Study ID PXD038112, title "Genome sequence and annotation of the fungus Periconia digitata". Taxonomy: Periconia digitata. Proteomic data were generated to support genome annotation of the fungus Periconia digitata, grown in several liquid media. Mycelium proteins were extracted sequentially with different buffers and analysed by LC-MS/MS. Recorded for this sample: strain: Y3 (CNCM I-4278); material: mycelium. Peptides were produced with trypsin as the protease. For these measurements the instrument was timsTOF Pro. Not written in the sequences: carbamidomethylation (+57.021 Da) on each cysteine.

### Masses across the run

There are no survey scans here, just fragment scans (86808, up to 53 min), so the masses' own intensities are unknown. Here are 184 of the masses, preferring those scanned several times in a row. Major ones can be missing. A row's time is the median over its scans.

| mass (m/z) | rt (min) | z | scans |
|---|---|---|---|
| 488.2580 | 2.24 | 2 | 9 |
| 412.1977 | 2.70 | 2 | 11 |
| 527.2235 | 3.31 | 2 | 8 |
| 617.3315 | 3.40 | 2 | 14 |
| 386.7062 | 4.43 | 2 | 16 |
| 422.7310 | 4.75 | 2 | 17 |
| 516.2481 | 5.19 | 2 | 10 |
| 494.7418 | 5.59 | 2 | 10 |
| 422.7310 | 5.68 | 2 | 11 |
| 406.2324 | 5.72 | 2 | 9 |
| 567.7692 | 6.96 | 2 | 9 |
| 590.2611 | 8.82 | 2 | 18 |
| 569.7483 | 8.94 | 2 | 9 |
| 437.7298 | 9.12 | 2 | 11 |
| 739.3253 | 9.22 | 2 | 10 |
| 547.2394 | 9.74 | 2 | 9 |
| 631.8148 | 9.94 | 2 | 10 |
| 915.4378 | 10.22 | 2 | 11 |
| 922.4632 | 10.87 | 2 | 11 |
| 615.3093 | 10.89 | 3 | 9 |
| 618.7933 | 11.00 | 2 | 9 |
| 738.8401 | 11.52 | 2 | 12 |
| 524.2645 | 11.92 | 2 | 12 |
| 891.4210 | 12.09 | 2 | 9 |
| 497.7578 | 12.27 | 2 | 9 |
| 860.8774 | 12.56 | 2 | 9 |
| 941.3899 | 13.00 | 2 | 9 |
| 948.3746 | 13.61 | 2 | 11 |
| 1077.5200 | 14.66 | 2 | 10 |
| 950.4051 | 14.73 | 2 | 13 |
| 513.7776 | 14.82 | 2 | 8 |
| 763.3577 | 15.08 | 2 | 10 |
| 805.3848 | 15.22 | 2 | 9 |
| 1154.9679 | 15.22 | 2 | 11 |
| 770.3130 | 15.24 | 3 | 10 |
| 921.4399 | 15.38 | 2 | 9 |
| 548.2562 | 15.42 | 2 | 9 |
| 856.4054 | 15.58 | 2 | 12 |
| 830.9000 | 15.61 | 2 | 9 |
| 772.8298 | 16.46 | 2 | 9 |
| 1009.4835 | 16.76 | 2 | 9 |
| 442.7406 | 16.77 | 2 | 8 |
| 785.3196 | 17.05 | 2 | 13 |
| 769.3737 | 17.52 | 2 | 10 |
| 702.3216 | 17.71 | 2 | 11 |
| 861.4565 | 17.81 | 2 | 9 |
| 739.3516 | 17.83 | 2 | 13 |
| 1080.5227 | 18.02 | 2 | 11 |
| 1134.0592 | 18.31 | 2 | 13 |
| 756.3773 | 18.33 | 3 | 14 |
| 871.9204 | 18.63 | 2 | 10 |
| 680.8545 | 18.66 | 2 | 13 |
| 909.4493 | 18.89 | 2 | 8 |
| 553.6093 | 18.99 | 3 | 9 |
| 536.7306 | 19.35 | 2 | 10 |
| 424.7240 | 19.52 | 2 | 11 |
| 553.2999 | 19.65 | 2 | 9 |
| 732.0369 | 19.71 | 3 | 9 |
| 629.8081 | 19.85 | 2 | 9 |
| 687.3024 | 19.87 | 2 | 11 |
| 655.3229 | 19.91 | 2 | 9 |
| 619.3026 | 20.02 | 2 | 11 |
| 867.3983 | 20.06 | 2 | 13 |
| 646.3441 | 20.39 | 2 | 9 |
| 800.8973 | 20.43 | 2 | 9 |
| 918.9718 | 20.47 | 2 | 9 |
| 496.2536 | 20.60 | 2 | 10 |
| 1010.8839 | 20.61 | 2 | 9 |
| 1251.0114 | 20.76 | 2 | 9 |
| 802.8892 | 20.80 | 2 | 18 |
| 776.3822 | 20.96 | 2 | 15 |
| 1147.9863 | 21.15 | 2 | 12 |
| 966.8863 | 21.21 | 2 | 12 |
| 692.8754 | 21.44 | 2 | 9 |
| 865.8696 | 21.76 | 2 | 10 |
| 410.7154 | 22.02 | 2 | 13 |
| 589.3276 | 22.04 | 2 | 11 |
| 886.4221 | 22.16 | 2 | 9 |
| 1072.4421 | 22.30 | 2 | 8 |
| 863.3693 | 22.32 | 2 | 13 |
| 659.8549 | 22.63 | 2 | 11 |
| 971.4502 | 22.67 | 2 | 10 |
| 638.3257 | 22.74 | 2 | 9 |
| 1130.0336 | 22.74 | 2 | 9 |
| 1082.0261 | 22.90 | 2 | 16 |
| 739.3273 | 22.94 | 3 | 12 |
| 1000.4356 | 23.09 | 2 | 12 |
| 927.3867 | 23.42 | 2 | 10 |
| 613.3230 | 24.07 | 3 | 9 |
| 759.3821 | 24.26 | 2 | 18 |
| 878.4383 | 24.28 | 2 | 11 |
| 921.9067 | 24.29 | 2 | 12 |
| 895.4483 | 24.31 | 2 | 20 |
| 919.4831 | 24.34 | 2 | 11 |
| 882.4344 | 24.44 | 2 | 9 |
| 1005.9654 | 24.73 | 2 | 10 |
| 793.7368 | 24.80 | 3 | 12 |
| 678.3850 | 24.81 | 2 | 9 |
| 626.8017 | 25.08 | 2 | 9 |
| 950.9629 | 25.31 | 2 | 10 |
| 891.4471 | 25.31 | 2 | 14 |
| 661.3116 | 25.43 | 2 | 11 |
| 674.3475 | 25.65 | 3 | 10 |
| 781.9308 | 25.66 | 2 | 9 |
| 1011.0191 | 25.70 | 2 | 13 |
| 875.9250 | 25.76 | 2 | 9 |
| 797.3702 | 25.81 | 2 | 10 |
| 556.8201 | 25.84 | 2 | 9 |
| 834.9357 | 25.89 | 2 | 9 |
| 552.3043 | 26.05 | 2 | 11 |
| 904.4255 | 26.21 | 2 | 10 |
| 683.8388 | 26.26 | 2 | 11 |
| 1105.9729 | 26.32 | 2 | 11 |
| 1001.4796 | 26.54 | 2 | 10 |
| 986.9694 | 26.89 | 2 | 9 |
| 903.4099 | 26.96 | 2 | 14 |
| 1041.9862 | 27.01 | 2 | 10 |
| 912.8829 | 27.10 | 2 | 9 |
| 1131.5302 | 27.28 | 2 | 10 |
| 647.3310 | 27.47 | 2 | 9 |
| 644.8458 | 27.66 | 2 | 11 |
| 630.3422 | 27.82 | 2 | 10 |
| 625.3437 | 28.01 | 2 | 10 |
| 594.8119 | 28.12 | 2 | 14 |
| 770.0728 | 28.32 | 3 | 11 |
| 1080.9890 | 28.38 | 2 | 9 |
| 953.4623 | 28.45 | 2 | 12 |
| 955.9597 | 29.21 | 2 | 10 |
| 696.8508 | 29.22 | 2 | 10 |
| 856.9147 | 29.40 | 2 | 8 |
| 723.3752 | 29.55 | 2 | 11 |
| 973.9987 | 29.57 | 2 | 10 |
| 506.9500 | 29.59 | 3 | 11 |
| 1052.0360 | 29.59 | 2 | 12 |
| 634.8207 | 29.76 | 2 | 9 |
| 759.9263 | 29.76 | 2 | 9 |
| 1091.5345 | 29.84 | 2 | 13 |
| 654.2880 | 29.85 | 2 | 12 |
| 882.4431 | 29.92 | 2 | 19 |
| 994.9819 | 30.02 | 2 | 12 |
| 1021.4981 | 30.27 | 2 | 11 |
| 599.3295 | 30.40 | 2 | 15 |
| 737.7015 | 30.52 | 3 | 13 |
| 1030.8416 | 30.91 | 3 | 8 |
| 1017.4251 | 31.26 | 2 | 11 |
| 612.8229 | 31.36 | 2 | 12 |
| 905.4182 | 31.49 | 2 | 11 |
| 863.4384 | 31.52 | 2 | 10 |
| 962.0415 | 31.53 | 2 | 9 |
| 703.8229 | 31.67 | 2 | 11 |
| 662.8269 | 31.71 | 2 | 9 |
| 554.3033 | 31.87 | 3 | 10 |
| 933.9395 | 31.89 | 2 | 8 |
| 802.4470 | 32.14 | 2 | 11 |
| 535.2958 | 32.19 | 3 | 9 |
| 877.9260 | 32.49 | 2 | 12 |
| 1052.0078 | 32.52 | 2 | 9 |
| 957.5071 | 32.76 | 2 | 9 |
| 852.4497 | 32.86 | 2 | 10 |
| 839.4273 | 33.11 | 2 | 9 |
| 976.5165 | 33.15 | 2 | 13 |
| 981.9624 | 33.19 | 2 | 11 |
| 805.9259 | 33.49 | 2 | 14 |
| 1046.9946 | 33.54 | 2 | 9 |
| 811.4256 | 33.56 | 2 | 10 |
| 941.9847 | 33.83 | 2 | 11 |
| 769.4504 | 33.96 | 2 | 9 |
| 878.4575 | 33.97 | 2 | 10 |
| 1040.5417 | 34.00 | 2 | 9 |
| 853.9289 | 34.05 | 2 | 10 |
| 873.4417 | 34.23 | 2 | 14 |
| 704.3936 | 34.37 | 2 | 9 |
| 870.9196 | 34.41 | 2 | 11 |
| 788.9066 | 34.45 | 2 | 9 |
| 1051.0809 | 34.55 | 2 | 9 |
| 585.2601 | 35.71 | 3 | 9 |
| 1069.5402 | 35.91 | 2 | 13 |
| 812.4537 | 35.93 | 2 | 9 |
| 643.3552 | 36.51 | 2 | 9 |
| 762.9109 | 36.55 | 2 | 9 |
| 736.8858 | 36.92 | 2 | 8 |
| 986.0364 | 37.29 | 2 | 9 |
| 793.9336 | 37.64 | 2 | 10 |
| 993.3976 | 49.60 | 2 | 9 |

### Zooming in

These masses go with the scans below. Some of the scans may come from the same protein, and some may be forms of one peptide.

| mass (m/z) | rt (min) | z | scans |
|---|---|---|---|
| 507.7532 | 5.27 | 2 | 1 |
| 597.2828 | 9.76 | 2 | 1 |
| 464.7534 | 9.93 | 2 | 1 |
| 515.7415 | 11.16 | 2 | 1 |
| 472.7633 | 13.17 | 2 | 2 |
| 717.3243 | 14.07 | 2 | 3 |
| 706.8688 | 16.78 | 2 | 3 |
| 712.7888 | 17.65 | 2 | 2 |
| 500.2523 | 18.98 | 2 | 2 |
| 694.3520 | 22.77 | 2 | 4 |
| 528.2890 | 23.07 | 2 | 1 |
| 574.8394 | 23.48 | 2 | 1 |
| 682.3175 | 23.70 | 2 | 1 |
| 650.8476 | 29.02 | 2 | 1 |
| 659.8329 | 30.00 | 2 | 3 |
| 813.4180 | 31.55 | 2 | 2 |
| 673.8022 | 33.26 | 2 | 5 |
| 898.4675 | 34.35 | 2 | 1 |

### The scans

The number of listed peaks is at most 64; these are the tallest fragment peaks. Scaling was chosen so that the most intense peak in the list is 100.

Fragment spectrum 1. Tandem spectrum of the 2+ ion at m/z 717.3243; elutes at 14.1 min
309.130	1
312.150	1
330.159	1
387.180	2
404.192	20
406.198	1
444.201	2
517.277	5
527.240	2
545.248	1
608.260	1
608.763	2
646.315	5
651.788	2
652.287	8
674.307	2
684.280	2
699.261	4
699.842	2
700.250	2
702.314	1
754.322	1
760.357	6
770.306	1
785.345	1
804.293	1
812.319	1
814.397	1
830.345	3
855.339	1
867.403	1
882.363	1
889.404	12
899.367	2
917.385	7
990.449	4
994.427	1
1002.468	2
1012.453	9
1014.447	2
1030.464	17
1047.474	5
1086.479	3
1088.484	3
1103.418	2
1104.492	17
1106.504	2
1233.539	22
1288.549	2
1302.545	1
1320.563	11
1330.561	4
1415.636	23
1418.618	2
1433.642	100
Annotated peaks:
y3 +PCK	404.192
y4 +L	517.277
y5 +E	646.315
y6 +N	760.357
y7 +E	889.404
y8 +T	990.449
y9 +G	1047.474
y10 +G	1104.492
y11 +E	1233.539
y12 +S	1320.563
b3 +LSE	330.159
b4 +G	387.180
b5 +G	444.201
b6 +T	545.248
b7 +E	674.307
b9 +NE	917.385
b10 +L	1030.464
y10-18	1086.479
y11-18(2+)	608.260
y11-17(2+)	608.763
y12-18	1302.545
y12-18(2+)	651.788
y12-17(2+)	652.287
b3-18	312.150
b6-18	527.240
b9-18	899.367
b10-18	1012.453
a10	1002.468
prec	1433.642
Proposed sequence: LSEGGTENELPCK
Chance of being right: 0.99
From: FAD dependent oxidoreductase domain-containing protein (PDIGIT_LOCUS13514, A0A9W4XQW9)

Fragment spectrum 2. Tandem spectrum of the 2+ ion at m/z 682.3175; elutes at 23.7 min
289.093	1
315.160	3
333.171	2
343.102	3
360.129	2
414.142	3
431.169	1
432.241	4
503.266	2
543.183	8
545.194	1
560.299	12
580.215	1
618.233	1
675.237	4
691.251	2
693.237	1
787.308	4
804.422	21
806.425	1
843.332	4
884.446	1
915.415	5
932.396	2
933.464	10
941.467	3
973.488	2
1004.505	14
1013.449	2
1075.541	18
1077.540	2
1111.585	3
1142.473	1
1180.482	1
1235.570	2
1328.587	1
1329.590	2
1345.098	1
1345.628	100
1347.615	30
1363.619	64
Annotated peaks:
y3 +EGK	333.171
y4 +V	432.241
y6 +GA	560.299
y8 +MI	804.422
y9 +E	933.464
y10 +A	1004.505
y11 +A	1075.541
y12 +C	1235.570
b2 +QC	289.093
b3 +A	360.129
b4 +A	431.169
b6 +EM	691.251
b9 +IGA	932.396
y3-18	315.160
b3-17	343.102
b4-17	414.142
b5-17	543.183
b7-17	787.308
b8-18	843.332
b10-18	1013.449
b11-18	1142.473
prec	1363.619
Proposed sequence: QCAAEMIGAVEGK
Chance of being right: 0.99
From: FAD dependent oxidoreductase domain-containing protein (PDIGIT_LOCUS13514, A0A9W4XQW9)

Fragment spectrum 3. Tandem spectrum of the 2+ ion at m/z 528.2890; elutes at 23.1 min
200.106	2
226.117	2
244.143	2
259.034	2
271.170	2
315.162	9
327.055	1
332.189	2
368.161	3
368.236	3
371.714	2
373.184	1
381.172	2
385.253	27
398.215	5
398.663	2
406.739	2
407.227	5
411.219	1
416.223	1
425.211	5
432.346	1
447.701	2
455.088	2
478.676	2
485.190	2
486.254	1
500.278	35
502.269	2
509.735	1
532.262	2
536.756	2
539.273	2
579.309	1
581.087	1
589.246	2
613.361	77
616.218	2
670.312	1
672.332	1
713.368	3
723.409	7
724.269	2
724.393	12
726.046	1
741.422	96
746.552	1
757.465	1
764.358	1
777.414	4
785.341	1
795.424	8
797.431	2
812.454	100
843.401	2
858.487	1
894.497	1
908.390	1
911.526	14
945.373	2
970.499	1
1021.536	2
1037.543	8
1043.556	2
Annotated peaks:
y3 +PLR	385.253
y4 +D	500.278
y5 +I	613.361
y6 +Q	741.422
y7 +A	812.454
y7(2+)	406.739
y8 +V	911.526
b4	315.162
y2-17	271.170
y6-18	723.409
y6-17	724.393
y7-17	795.424
y7-17(2+)	398.215
y8-17	894.497
b3-18	226.117
b5-18	425.211
b6-17	539.273
Proposed sequence: GSVAQIDPLR
Chance of being right: 0.99
From: FAD dependent oxidoreductase domain-containing protein (PDIGIT_LOCUS13514, A0A9W4XQW9)

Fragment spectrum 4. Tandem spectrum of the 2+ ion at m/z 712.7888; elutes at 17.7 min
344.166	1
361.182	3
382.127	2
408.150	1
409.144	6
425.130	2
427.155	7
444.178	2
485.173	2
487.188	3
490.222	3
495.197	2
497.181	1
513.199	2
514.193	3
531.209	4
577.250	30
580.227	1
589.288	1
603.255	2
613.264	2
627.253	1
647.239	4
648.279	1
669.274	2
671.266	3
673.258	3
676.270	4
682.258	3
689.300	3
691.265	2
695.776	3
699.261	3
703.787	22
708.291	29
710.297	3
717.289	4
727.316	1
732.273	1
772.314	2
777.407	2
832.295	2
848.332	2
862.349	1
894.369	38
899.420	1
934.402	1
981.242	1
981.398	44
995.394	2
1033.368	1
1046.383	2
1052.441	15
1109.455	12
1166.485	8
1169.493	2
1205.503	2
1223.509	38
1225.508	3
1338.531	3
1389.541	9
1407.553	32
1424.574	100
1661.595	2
Annotated peaks:
y3 +ADR	361.182
y4 +E	490.222
y5 +S	577.250
y6 +M	708.291
y7 +W	894.369
y8 +S	981.398
y9 +A	1052.441
y10 +G	1109.455
y11 +G	1166.485
y12 +G	1223.509
y13(2+) +N	669.274
b6	444.178
b7 +S	531.209
b8 +W	717.289
b9 +M	848.332
y6-17	691.265
y12-18	1205.503
y12-18(2+)	603.255
b6-17	427.155
b7-18	513.199
b7-17	514.193
b11-18	1046.383
prec-18(2+)	703.787
prec	1424.574
Proposed sequence: SNGGGASWMSEADR
Chance of being right: 0.99
From: SAP domain-containing protein (PDIGIT_LOCUS9185, A0A9W4XPK5)

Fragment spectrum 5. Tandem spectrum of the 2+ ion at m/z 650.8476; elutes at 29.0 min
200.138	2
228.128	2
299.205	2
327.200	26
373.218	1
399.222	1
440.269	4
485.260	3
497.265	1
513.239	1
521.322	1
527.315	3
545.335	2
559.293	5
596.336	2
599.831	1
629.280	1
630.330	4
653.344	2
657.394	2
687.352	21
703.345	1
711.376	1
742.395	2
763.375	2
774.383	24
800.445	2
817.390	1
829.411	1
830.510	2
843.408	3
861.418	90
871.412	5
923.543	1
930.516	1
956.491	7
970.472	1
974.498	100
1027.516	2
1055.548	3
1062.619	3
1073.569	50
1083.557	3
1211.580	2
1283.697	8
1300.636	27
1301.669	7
Annotated peaks:
y3 +TPR	373.218
y4 +W	559.293
y5 +A	630.330
y6 +G	687.352
y7 +S	774.383
y8 +S	861.418
y9 +I	974.498
y10 +V	1073.569
b3 +NLV	327.200
b5 +IS	527.315
y8-18	843.408
y9-18	956.491
y10-18	1055.548
b6-18	596.336
a2	200.138
a3	299.205
Proposed sequence: NLVISSGAWTPR
Chance of being right: 0.99
From: FAD dependent oxidoreductase domain-containing protein (PDIGIT_LOCUS13514, A0A9W4XQW9)

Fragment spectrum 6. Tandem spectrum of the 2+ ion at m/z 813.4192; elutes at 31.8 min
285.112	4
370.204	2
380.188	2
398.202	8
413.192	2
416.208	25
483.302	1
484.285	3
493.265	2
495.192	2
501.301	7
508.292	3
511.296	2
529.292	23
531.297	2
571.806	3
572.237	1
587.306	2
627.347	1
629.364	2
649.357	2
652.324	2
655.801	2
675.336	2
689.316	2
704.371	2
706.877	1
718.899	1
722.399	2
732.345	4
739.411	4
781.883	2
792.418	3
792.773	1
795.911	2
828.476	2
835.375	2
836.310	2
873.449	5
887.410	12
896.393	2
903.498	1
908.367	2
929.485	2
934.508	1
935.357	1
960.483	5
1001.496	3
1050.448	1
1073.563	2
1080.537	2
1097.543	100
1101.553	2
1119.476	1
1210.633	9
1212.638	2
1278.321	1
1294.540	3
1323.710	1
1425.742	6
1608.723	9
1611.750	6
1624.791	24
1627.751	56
Annotated peaks:
y6	675.336
y8 +PD	887.410
y10 +PL	1097.543
y11 +I	1210.633
y12 +L	1323.710
b4	416.208
b5 +I	529.292
y10-17	1080.537
y13-17(2+)	704.371
b4-18	398.202
b5-18	511.296
b7-17	722.399
a5	501.301
Proposed sequence: NSTLIPLPDADENVK
Chance of being right: 0.90
From: FAD dependent oxidoreductase domain-containing protein (PDIGIT_LOCUS13514, A0A9W4XQW9)

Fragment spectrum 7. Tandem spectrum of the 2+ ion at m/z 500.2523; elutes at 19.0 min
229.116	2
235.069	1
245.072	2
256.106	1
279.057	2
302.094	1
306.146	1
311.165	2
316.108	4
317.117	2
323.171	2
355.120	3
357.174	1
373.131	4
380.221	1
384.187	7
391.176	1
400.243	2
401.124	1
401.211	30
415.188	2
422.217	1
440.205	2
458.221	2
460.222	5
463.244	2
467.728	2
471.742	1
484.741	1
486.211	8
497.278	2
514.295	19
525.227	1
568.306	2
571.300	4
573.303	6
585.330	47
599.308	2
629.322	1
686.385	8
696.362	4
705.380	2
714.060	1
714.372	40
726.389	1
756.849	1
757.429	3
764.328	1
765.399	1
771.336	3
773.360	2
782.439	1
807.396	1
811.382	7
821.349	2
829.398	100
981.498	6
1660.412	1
Annotated peaks:
y3 +PER	401.211
y4 +L	514.295
y5 +A	585.330
y6 +E	714.372
y7 +D	829.398
y8(2+) +L	471.742
b4	415.188
b5 +A	486.211
b6 +L	599.308
b7 +P	696.362
y3-17	384.187
y4-17	497.278
y5-17	568.306
y7-18	811.382
b8-18	807.396
a5	458.221
a6	571.300
int LD	229.116
Proposed sequence: GLDEALPER
Chance of being right: 0.99
From: SAP domain-containing protein (PDIGIT_LOCUS9185, A0A9W4XPK5)

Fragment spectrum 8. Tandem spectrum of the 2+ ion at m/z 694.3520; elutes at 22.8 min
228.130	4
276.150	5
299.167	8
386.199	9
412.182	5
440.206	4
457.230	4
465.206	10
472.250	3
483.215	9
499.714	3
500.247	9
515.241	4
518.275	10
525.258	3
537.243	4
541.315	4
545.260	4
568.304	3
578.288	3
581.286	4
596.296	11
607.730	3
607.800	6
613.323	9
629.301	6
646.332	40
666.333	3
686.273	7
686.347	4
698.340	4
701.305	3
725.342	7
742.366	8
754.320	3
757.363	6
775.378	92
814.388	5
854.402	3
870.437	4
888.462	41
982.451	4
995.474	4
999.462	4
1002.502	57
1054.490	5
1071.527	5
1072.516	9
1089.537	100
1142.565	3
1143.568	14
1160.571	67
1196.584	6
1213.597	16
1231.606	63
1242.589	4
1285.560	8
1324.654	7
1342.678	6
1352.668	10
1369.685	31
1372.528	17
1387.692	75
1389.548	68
Annotated peaks:
y2 +EK	276.150
y4 +EI	518.275
y5 +Q	646.332
y6 +E	775.378
y7 +L	888.462
y8 +N	1002.502
y9 +S	1089.537
y9(2+)	545.260
y10 +A	1160.571
y11 +A	1231.606
b3 +GVA	228.130
b4 +A	299.167
b5 +S	386.199
b6 +N	500.247
b7 +L	613.323
b8 +E	742.366
b9 +Q	870.437
b10 +E	999.462
y5-17	629.301
y6-18	757.363
y9-18	1071.527
y9-17	1072.516
y10-18	1142.565
y11-18	1213.597
y11-17(2+)	607.800
b6-17	483.215
b7-17	596.296
b8-17	725.342
b10-17	982.451
a6	472.250
prec	1387.692
Proposed sequence: GVAASNLEQEIEK
Chance of being right: 0.99
From: SAP domain-containing protein (PDIGIT_LOCUS9185, A0A9W4XPK5)

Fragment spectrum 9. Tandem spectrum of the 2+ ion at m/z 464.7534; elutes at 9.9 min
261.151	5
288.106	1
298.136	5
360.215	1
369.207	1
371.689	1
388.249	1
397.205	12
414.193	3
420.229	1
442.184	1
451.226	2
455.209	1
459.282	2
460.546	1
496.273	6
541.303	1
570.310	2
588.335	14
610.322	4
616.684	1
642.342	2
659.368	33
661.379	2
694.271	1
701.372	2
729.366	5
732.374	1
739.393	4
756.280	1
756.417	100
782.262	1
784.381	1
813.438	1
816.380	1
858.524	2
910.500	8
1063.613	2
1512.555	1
Annotated peaks:
y2 +NK	261.151
y5 +EVV	588.335
y6 +A	659.368
y7 +P	756.417
y6-17	642.342
y7-17	739.393
y8-18(2+)	420.229
int PAEV	397.205
int PAEVV	496.273
int PAEVVN	610.322
Proposed sequence: ATPAEVVNK
Chance of being right: 0.95
From: SAP domain-containing protein (PDIGIT_LOCUS9185, A0A9W4XPK5)

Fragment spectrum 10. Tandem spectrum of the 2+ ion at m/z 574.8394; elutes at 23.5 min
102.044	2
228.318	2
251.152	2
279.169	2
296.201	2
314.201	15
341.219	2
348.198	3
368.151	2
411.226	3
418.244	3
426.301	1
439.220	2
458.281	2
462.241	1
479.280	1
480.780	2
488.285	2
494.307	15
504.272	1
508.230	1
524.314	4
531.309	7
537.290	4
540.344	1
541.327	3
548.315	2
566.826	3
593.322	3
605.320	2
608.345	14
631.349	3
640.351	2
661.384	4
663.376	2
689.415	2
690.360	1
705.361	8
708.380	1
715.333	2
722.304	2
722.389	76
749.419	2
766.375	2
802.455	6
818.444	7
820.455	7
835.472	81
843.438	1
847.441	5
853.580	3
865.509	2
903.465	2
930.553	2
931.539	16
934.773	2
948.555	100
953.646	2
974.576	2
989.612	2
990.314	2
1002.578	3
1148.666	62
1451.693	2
Annotated peaks:
y4	494.307
y5 +N	608.345
y6 +N	722.389
y7 +L	835.472
y7(2+)	418.244
y8 +L	948.555
b3 +SLL	314.201
b5 +LN	541.327
b8 +NPL	865.509
b9 +H	1002.578
y6-17	705.361
y7-17	818.444
y8-17	931.539
b3-18	296.201
b5-17	524.314
a9	974.576
prec	1148.666
int PLH	348.198
int NPLH	462.241
Proposed sequence: SLLLNNPLHK
Chance of being right: 0.99
From: FAD dependent oxidoreductase domain-containing protein (PDIGIT_LOCUS13514, A0A9W4XQW9)

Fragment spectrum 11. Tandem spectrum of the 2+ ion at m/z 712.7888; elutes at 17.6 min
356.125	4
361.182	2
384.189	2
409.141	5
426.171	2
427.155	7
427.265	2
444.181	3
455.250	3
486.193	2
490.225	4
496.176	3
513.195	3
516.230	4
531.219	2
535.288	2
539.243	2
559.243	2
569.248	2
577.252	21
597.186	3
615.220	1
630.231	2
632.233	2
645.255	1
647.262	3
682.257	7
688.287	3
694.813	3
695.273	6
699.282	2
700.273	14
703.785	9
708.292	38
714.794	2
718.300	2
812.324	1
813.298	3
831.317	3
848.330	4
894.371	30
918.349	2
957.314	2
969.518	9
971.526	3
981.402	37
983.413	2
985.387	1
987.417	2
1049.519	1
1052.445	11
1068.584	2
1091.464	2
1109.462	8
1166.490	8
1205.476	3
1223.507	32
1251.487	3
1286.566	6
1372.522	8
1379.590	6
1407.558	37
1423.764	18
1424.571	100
Same precursor as scan 4 and at about the same time. The peaks in common include scan 4's y5, y6, y7, y8, y9, y10, y11 and y12.
Annotated peaks:
y3 +ADR	361.182
y4 +E	490.225
y5 +S	577.252
y6 +M	708.292
y7 +W	894.371
y8 +S	981.402
y9 +A	1052.445
y10 +G	1109.462
y11 +G	1166.490
y12 +G	1223.507
b6	444.181
b7 +S	531.219
b9 +WM	848.330
y5-18	559.243
y10-18	1091.464
y12-18	1205.476
b5-17	356.125
b6-18	426.171
b6-17	427.155
b7-18	513.195
b8-18	699.282
b8-17	700.273
b9-17	831.317
b10-17	918.349
prec-18(2+)	703.785
prec	1424.571
Proposed sequence: SNGGGASWMSEADR
Chance of being right: 0.99
From: SAP domain-containing protein (PDIGIT_LOCUS9185, A0A9W4XPK5)

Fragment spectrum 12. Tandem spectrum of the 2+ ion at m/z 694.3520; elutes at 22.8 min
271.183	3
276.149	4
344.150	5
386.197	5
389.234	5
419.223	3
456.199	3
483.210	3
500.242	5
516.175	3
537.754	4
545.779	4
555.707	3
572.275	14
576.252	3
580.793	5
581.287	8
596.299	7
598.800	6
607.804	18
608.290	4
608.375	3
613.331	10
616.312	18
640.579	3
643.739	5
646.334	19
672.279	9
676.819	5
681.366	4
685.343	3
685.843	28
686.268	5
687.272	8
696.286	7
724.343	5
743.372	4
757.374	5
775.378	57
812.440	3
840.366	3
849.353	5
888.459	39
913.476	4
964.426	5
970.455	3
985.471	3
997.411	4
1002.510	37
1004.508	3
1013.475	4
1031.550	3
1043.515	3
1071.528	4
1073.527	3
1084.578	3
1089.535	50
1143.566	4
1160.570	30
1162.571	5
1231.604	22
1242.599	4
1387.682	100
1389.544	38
The same precursor as scan 8 and at about the same time. The peaks in common include scan 8's y2, y5, y6, y7, y8, y9, y10 and y11.
Annotated peaks:
y2 +EK	276.149
y3 +I	389.234
y5 +QE	646.334
y6 +E	775.378
y7 +L	888.459
y8 +N	1002.510
y9 +S	1089.535
y10 +A	1160.570
y10(2+)	580.793
y11 +A	1231.604
y11(2+)	616.312
b5	386.197
b6 +N	500.242
b7 +L	613.331
y6-18	757.374
y8-17	985.471
y9-18	1071.528
y10-17(2+)	572.275
b6-17	483.210
b7-17	596.299
prec-18(2+)	685.343
prec-17(2+)	685.843
Proposed sequence: GVAASNLEQEIEK
Chance of being right: 0.99
From: SAP domain-containing protein (PDIGIT_LOCUS9185, A0A9W4XPK5)

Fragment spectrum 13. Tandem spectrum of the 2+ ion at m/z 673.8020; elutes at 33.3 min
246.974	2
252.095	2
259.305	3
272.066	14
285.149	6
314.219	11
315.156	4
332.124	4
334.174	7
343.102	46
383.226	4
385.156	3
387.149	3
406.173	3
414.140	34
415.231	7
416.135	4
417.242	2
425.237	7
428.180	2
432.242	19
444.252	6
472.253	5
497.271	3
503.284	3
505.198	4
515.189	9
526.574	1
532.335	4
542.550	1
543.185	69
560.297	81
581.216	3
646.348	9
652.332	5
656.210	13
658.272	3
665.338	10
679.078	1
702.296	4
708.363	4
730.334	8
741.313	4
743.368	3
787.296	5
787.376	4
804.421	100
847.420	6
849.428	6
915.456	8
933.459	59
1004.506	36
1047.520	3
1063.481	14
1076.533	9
Compared with scan 2, this peptide measures about 17.03 Da lighter. The peaks in common include that scan's y4, y6, y8, y9 and y10. Shifted by that mass: that scan's b2 to 272.066, b3 to 343.102, b4 to 414.140.
Annotated peaks:
y4	432.242
y5 +A	503.284
y6 +G	560.297
y8 +MI	804.421
y9 +E	933.459
y10 +A	1004.506
b2 +[-17.0265]-QC	272.066
b3 +A	343.102
b4 +A	414.140
b5 +E	543.185
b7 +MI	787.296
y9-18	915.456
b6-18	656.210
a5	515.189
int AEM	332.124
Proposed sequence: [-17.0265]-QCAAEMIGAVEGK
Chance of being right: 0.99
From: FAD dependent oxidoreductase domain-containing protein (PDIGIT_LOCUS13514, A0A9W4XQW9)

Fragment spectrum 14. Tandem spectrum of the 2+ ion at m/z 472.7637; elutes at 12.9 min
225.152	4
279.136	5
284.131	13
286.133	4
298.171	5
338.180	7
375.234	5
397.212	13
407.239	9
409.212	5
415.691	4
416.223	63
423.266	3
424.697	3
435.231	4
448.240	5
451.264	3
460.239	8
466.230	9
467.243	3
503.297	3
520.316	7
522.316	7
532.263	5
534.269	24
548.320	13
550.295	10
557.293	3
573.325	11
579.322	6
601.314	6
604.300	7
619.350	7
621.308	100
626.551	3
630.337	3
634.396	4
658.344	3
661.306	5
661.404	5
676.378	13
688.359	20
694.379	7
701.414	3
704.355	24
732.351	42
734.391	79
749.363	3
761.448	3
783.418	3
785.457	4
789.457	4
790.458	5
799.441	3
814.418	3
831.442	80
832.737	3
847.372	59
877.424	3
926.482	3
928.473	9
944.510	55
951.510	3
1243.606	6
Annotated peaks:
y3 +AGH	284.131
y4 +L	397.212
y5 +H	534.269
y6 +S	621.308
y7 +I	734.391
y8 +P	831.442
y8(2+)	416.223
b5	548.320
b6 +L	661.404
b8 +AG	789.457
int ISH	338.180
int PISH	435.231
int ISHL	451.264
int PISHLA	619.350
Proposed sequence: IPISHLAGH
Chance of being right: 0.99
From: FAD dependent oxidoreductase domain-containing protein (PDIGIT_LOCUS13514, A0A9W4XQW9)

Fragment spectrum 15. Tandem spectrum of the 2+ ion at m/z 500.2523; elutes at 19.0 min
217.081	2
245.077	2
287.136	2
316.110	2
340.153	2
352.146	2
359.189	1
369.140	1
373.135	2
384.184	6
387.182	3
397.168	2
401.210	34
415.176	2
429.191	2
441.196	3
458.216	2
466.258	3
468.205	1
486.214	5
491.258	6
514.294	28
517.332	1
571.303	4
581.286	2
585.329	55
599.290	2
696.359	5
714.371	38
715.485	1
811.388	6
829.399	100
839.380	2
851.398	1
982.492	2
The same precursor as scan 7 and at about the same time. Recurring here: that scan's b5, y3, y4, y5, y6 and y7.
Annotated peaks:
y3 +PER	401.210
y4 +L	514.294
y5 +A	585.329
y6 +E	714.371
y7 +D	829.399
b4	415.176
b5 +A	486.214
y3-17	384.184
y7-18	811.388
b4-18	397.168
b5-18	468.205
b6-18	581.286
a4	387.182
int DEA	316.110
int LDEA	429.191
Proposed sequence: GLDEALPER
Chance of being right: 0.99
From: SAP domain-containing protein (PDIGIT_LOCUS9185, A0A9W4XPK5)

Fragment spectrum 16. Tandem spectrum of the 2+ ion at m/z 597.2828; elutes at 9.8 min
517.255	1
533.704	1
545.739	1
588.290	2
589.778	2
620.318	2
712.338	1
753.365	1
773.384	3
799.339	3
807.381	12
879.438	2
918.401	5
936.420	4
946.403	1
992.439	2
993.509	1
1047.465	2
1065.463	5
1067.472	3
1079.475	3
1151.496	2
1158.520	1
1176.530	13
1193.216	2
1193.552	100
Annotated peaks:
y7	807.381
y8 +E	936.420
y9 +E	1065.463
b7	799.339
b8 +F	946.403
prec	1193.552
Proposed sequence: KEEPAEDFTK
Chance of being right: 0.99
From: SAP domain-containing protein (PDIGIT_LOCUS9185, A0A9W4XPK5)

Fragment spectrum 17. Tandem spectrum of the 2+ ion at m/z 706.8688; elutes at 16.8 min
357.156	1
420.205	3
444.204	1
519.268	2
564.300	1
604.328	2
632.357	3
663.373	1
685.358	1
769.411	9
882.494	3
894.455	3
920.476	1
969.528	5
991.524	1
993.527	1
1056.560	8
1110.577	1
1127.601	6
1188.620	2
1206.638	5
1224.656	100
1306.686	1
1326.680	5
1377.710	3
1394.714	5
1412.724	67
Annotated peaks:
y4	420.205
y5 +V	519.268
y6 +L	632.357
y7 +H	769.411
y8 +I	882.494
y9 +S	969.528
y10 +S	1056.560
y11 +A	1127.601
y11(2+)	564.300
y12 +P	1224.656
b5	444.204
b9	894.455
b10 +V	993.527
y11-17	1110.577
y12-18	1206.638
prec	1412.724
Proposed sequence: STPASSIHLVDASK
Chance of being right: 0.99
From: FAD dependent oxidoreductase domain-containing protein (PDIGIT_LOCUS13514, A0A9W4XQW9)

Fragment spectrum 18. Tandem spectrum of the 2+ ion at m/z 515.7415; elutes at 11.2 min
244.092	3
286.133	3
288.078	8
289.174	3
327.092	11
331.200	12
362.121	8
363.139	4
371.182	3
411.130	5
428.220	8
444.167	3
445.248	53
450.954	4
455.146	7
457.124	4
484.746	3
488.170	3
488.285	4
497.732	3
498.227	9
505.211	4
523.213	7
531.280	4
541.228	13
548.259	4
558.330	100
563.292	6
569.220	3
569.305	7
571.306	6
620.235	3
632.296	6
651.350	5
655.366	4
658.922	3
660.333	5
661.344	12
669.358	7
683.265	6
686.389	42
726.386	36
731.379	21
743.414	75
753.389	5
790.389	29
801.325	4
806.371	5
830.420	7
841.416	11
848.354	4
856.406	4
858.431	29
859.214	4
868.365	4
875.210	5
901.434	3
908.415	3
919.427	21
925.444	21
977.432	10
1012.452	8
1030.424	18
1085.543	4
Annotated peaks:
y3 +GVR	331.200
y4 +N	445.248
y5 +L	558.330
y6 +Q	686.389
y7 +G	743.414
y8 +D	858.431
b3 +DGD	288.078
y4-17	428.220
y6-17	669.358
y7-17	726.386
y8-17	841.416
b4-18	327.092
b5-18	455.146
b6-17	569.220
b7-17	683.265
Proposed sequence: DGDGQLNGVR
Chance of being right: 0.99
From: FAD dependent oxidoreductase domain-containing protein (PDIGIT_LOCUS13514, A0A9W4XQW9)

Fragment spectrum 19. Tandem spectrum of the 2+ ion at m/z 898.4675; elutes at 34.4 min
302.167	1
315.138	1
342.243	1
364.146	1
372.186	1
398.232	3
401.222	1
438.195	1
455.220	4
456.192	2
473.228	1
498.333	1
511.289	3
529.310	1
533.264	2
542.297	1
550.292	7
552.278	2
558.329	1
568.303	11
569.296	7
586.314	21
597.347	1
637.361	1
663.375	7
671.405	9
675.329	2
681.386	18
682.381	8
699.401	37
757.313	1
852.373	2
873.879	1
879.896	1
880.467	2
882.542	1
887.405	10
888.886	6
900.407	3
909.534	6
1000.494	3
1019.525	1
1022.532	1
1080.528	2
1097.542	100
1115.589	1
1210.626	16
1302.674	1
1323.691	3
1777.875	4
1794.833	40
Compared with scan 6, the neutral mass is about 170.10 Da heavier. Shared peaks include that scan's y6, y8, y10, y11 and y12. Shifted by that mass: that scan's b4 to 586.314 (b6 here), b5 to 699.401 (b7 here).
Annotated peaks:
y6	675.329
y8 +PD	887.405
y9 +L	1000.494
y10 +P	1097.542
y11 +I	1210.626
y12 +L	1323.691
b4	372.186
b5 +T	473.228
b6 +L	586.314
b7 +I	699.401
b9 +PL	909.534
y10-17	1080.528
b5-18	455.220
b6-18	568.303
b6-17	569.296
b7-18	681.386
b7-17	682.381
a7	671.405
int STL	302.167
Proposed sequence: GLNSTLIPLPDADENVK
Chance of being right: 0.90
From: FAD dependent oxidoreductase domain-containing protein (PDIGIT_LOCUS13514, A0A9W4XQW9)

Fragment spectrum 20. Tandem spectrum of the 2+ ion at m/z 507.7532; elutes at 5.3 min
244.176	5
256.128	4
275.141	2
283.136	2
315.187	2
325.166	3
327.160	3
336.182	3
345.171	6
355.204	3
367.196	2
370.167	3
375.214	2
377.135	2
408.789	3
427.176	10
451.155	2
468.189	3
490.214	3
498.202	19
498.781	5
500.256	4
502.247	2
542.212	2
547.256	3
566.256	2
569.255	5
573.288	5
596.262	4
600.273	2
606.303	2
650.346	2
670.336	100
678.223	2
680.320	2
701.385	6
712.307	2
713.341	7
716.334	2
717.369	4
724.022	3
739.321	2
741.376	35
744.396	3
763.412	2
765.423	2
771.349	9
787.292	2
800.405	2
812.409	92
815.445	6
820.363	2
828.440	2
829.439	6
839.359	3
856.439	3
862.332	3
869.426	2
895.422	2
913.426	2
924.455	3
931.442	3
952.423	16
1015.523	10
Annotated peaks:
y4	502.247
y5 +A	573.288
y6 +P	670.336
y7 +A	741.376
y8 +A	812.409
b4	345.171
b8	771.349
b3-18	256.128
b4-18	327.160
int PAEE	427.176
Proposed sequence: TTAAPAEEPK
Chance of being right: 0.99
From: SAP domain-containing protein (PDIGIT_LOCUS9185, A0A9W4XPK5)

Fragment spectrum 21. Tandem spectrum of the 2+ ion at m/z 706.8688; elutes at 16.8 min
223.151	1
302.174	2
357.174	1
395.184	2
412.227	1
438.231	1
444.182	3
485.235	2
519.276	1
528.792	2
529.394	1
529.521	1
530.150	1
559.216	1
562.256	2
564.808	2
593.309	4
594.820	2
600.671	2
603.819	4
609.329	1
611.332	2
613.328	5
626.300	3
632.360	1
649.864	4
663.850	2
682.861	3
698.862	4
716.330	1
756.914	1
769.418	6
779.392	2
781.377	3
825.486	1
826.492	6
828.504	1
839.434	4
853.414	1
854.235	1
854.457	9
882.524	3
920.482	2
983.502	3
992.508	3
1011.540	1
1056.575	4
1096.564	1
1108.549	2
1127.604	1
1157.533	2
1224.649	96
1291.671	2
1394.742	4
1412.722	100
Same precursor as scan 17 and at about the same time. The peaks in common include scan 17's y5, y6, y7, y10, y11 and y12.
Annotated peaks:
y5	519.276
y6 +L	632.360
y7 +H	769.418
y10 +SSI	1056.575
y10(2+)	528.792
y11 +A	1127.604
y12 +P	1224.649
b4	357.174
b8	781.377
b11 +LVD	1108.549
y12-18(2+)	603.819
Proposed sequence: STPASSIHLVDASK
Chance of being right: 0.99
From: FAD dependent oxidoreductase domain-containing protein (PDIGIT_LOCUS13514, A0A9W4XQW9)

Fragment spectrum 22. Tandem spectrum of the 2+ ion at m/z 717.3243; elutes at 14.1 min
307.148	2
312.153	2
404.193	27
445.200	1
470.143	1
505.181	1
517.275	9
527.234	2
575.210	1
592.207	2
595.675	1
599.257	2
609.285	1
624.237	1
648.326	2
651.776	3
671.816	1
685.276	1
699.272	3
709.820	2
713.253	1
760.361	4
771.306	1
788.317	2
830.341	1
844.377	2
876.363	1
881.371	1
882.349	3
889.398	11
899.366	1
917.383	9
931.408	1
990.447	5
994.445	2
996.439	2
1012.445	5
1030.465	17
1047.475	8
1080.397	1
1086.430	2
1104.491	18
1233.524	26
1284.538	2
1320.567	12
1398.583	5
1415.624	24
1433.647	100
Same precursor as scan 1 and at about the same time. Recurring here: that scan's y4, y6, y7, y8, y9, y10, y11 and y12.
Annotated peaks:
y2 +CK	307.148
y3 +P	404.193
y4 +L	517.275
y6 +NE	760.361
y7 +E	889.398
y7(2+)	445.200
y8 +T	990.447
y9 +G	1047.475
y10 +G	1104.491
y11 +E	1233.524
y12 +S	1320.567
b9	917.383
b10 +L	1030.465
y12-18(2+)	651.776
b3-18	312.153
b6-18	527.234
b8-17	771.306
b9-18	899.366
b10-18	1012.445
prec	1433.647
Proposed sequence: LSEGGTENELPCK
Chance of being right: 0.99
From: FAD dependent oxidoreductase domain-containing protein (PDIGIT_LOCUS13514, A0A9W4XQW9)

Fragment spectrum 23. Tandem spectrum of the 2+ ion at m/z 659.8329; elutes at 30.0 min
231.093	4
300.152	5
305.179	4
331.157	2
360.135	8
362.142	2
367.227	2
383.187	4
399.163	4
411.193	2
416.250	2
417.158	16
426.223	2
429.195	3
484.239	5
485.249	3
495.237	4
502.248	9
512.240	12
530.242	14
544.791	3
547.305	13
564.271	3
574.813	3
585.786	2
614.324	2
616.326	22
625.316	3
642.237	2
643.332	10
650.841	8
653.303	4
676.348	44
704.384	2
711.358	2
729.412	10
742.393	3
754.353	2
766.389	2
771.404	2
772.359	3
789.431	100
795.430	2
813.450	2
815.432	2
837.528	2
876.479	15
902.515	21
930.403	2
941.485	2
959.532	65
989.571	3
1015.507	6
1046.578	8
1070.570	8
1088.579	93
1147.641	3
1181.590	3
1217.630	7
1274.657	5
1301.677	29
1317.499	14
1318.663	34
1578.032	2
Annotated peaks:
y3 +SAK	305.179
y5 +EI	547.305
y6 +E	676.348
y7 +L	789.431
y8 +I	902.515
y9 +G	959.532
y10 +E	1088.579
y10(2+)	544.791
y11 +E	1217.630
b2 +TE	231.093
b3 +E	360.135
b4 +G	417.158
b5 +I	530.242
b6 +L	643.332
b7 +E	772.359
y10-18	1070.570
b5-18	512.240
b6-18	625.316
b7-18	754.353
a5	502.248
prec-18(2+)	650.841
prec	1318.663
int EGI	300.152
int EEGI	429.195
Proposed sequence: TEEGILEEISAK
Chance of being right: 0.99
From: FAD dependent oxidoreductase domain-containing protein (PDIGIT_LOCUS13514, A0A9W4XQW9)
Likely co-fragmented peptide: TATGIFLPDSAVK, 2+, precursor 660.36. Ions: b4 331.157, y6 616.326, y7 729.412, y8 876.479, y10 1046.578

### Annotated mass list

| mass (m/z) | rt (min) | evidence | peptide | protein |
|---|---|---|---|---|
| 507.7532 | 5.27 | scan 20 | TTAAPAEEPK | SAP domain-containing protein (A0A9W4XPK5) |
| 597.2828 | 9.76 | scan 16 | KEEPAEDFTK | SAP domain-containing protein (A0A9W4XPK5) |
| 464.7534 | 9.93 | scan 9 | ATPAEVVNK | SAP domain-containing protein (A0A9W4XPK5) |
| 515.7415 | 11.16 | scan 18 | DGDGQLNGVR | FAD dependent oxidoreductase domain-containing protein (A0A9W4XQW9) |
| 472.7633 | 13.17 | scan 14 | IPISHLAGH | FAD dependent oxidoreductase domain-containing protein (A0A9W4XQW9) |
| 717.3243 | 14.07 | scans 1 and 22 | LSEGGTENELPCK | FAD dependent oxidoreductase domain-containing protein (A0A9W4XQW9) |
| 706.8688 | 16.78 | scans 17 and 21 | STPASSIHLVDASK | FAD dependent oxidoreductase domain-containing protein (A0A9W4XQW9) |
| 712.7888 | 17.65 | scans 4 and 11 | SNGGGASWMSEADR | SAP domain-containing protein (A0A9W4XPK5) |
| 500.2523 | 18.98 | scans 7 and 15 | GLDEALPER | SAP domain-containing protein (A0A9W4XPK5) |
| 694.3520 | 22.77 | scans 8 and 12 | GVAASNLEQEIEK | SAP domain-containing protein (A0A9W4XPK5) |
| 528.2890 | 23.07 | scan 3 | GSVAQIDPLR | FAD dependent oxidoreductase domain-containing protein (A0A9W4XQW9) |
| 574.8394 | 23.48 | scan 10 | SLLLNNPLHK | FAD dependent oxidoreductase domain-containing protein (A0A9W4XQW9) |
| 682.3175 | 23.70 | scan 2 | QCAAEMIGAVEGK | FAD dependent oxidoreductase domain-containing protein (A0A9W4XQW9) |
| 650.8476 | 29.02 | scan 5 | NLVISSGAWTPR | FAD dependent oxidoreductase domain-containing protein (A0A9W4XQW9) |
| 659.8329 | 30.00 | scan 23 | TEEGILEEISAK | FAD dependent oxidoreductase domain-containing protein (A0A9W4XQW9) |
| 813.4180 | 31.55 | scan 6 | NSTLIPLPDADENVK | FAD dependent oxidoreductase domain-containing protein (A0A9W4XQW9) |
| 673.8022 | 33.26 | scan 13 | [-17.0265]-QCAAEMIGAVEGK | FAD dependent oxidoreductase domain-containing protein (A0A9W4XQW9) |
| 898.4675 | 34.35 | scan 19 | GLNSTLIPLPDADENVK | FAD dependent oxidoreductase domain-containing protein (A0A9W4XQW9) |

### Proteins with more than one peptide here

- Scans 1, 2, 3, 5, 6, 10, 13, 14, 17, 18, 19, 21, 22 and 23: 11 peptides of FAD dependent oxidoreductase domain-containing protein (PDIGIT_LOCUS13514, A0A9W4XQW9). These scans cover residues 29-42, 145-166, 194-228, 241-259, 295-311 and 322-334 of its 420 residues.
- Scans 4, 7, 8, 9, 11, 12, 15, 16 and 20: 6 peptides of SAP domain-containing protein (PDIGIT_LOCUS9185, A0A9W4XPK5). These scans cover residues 73-91, 137-159, 195-203 and 256-269 of its 285 residues.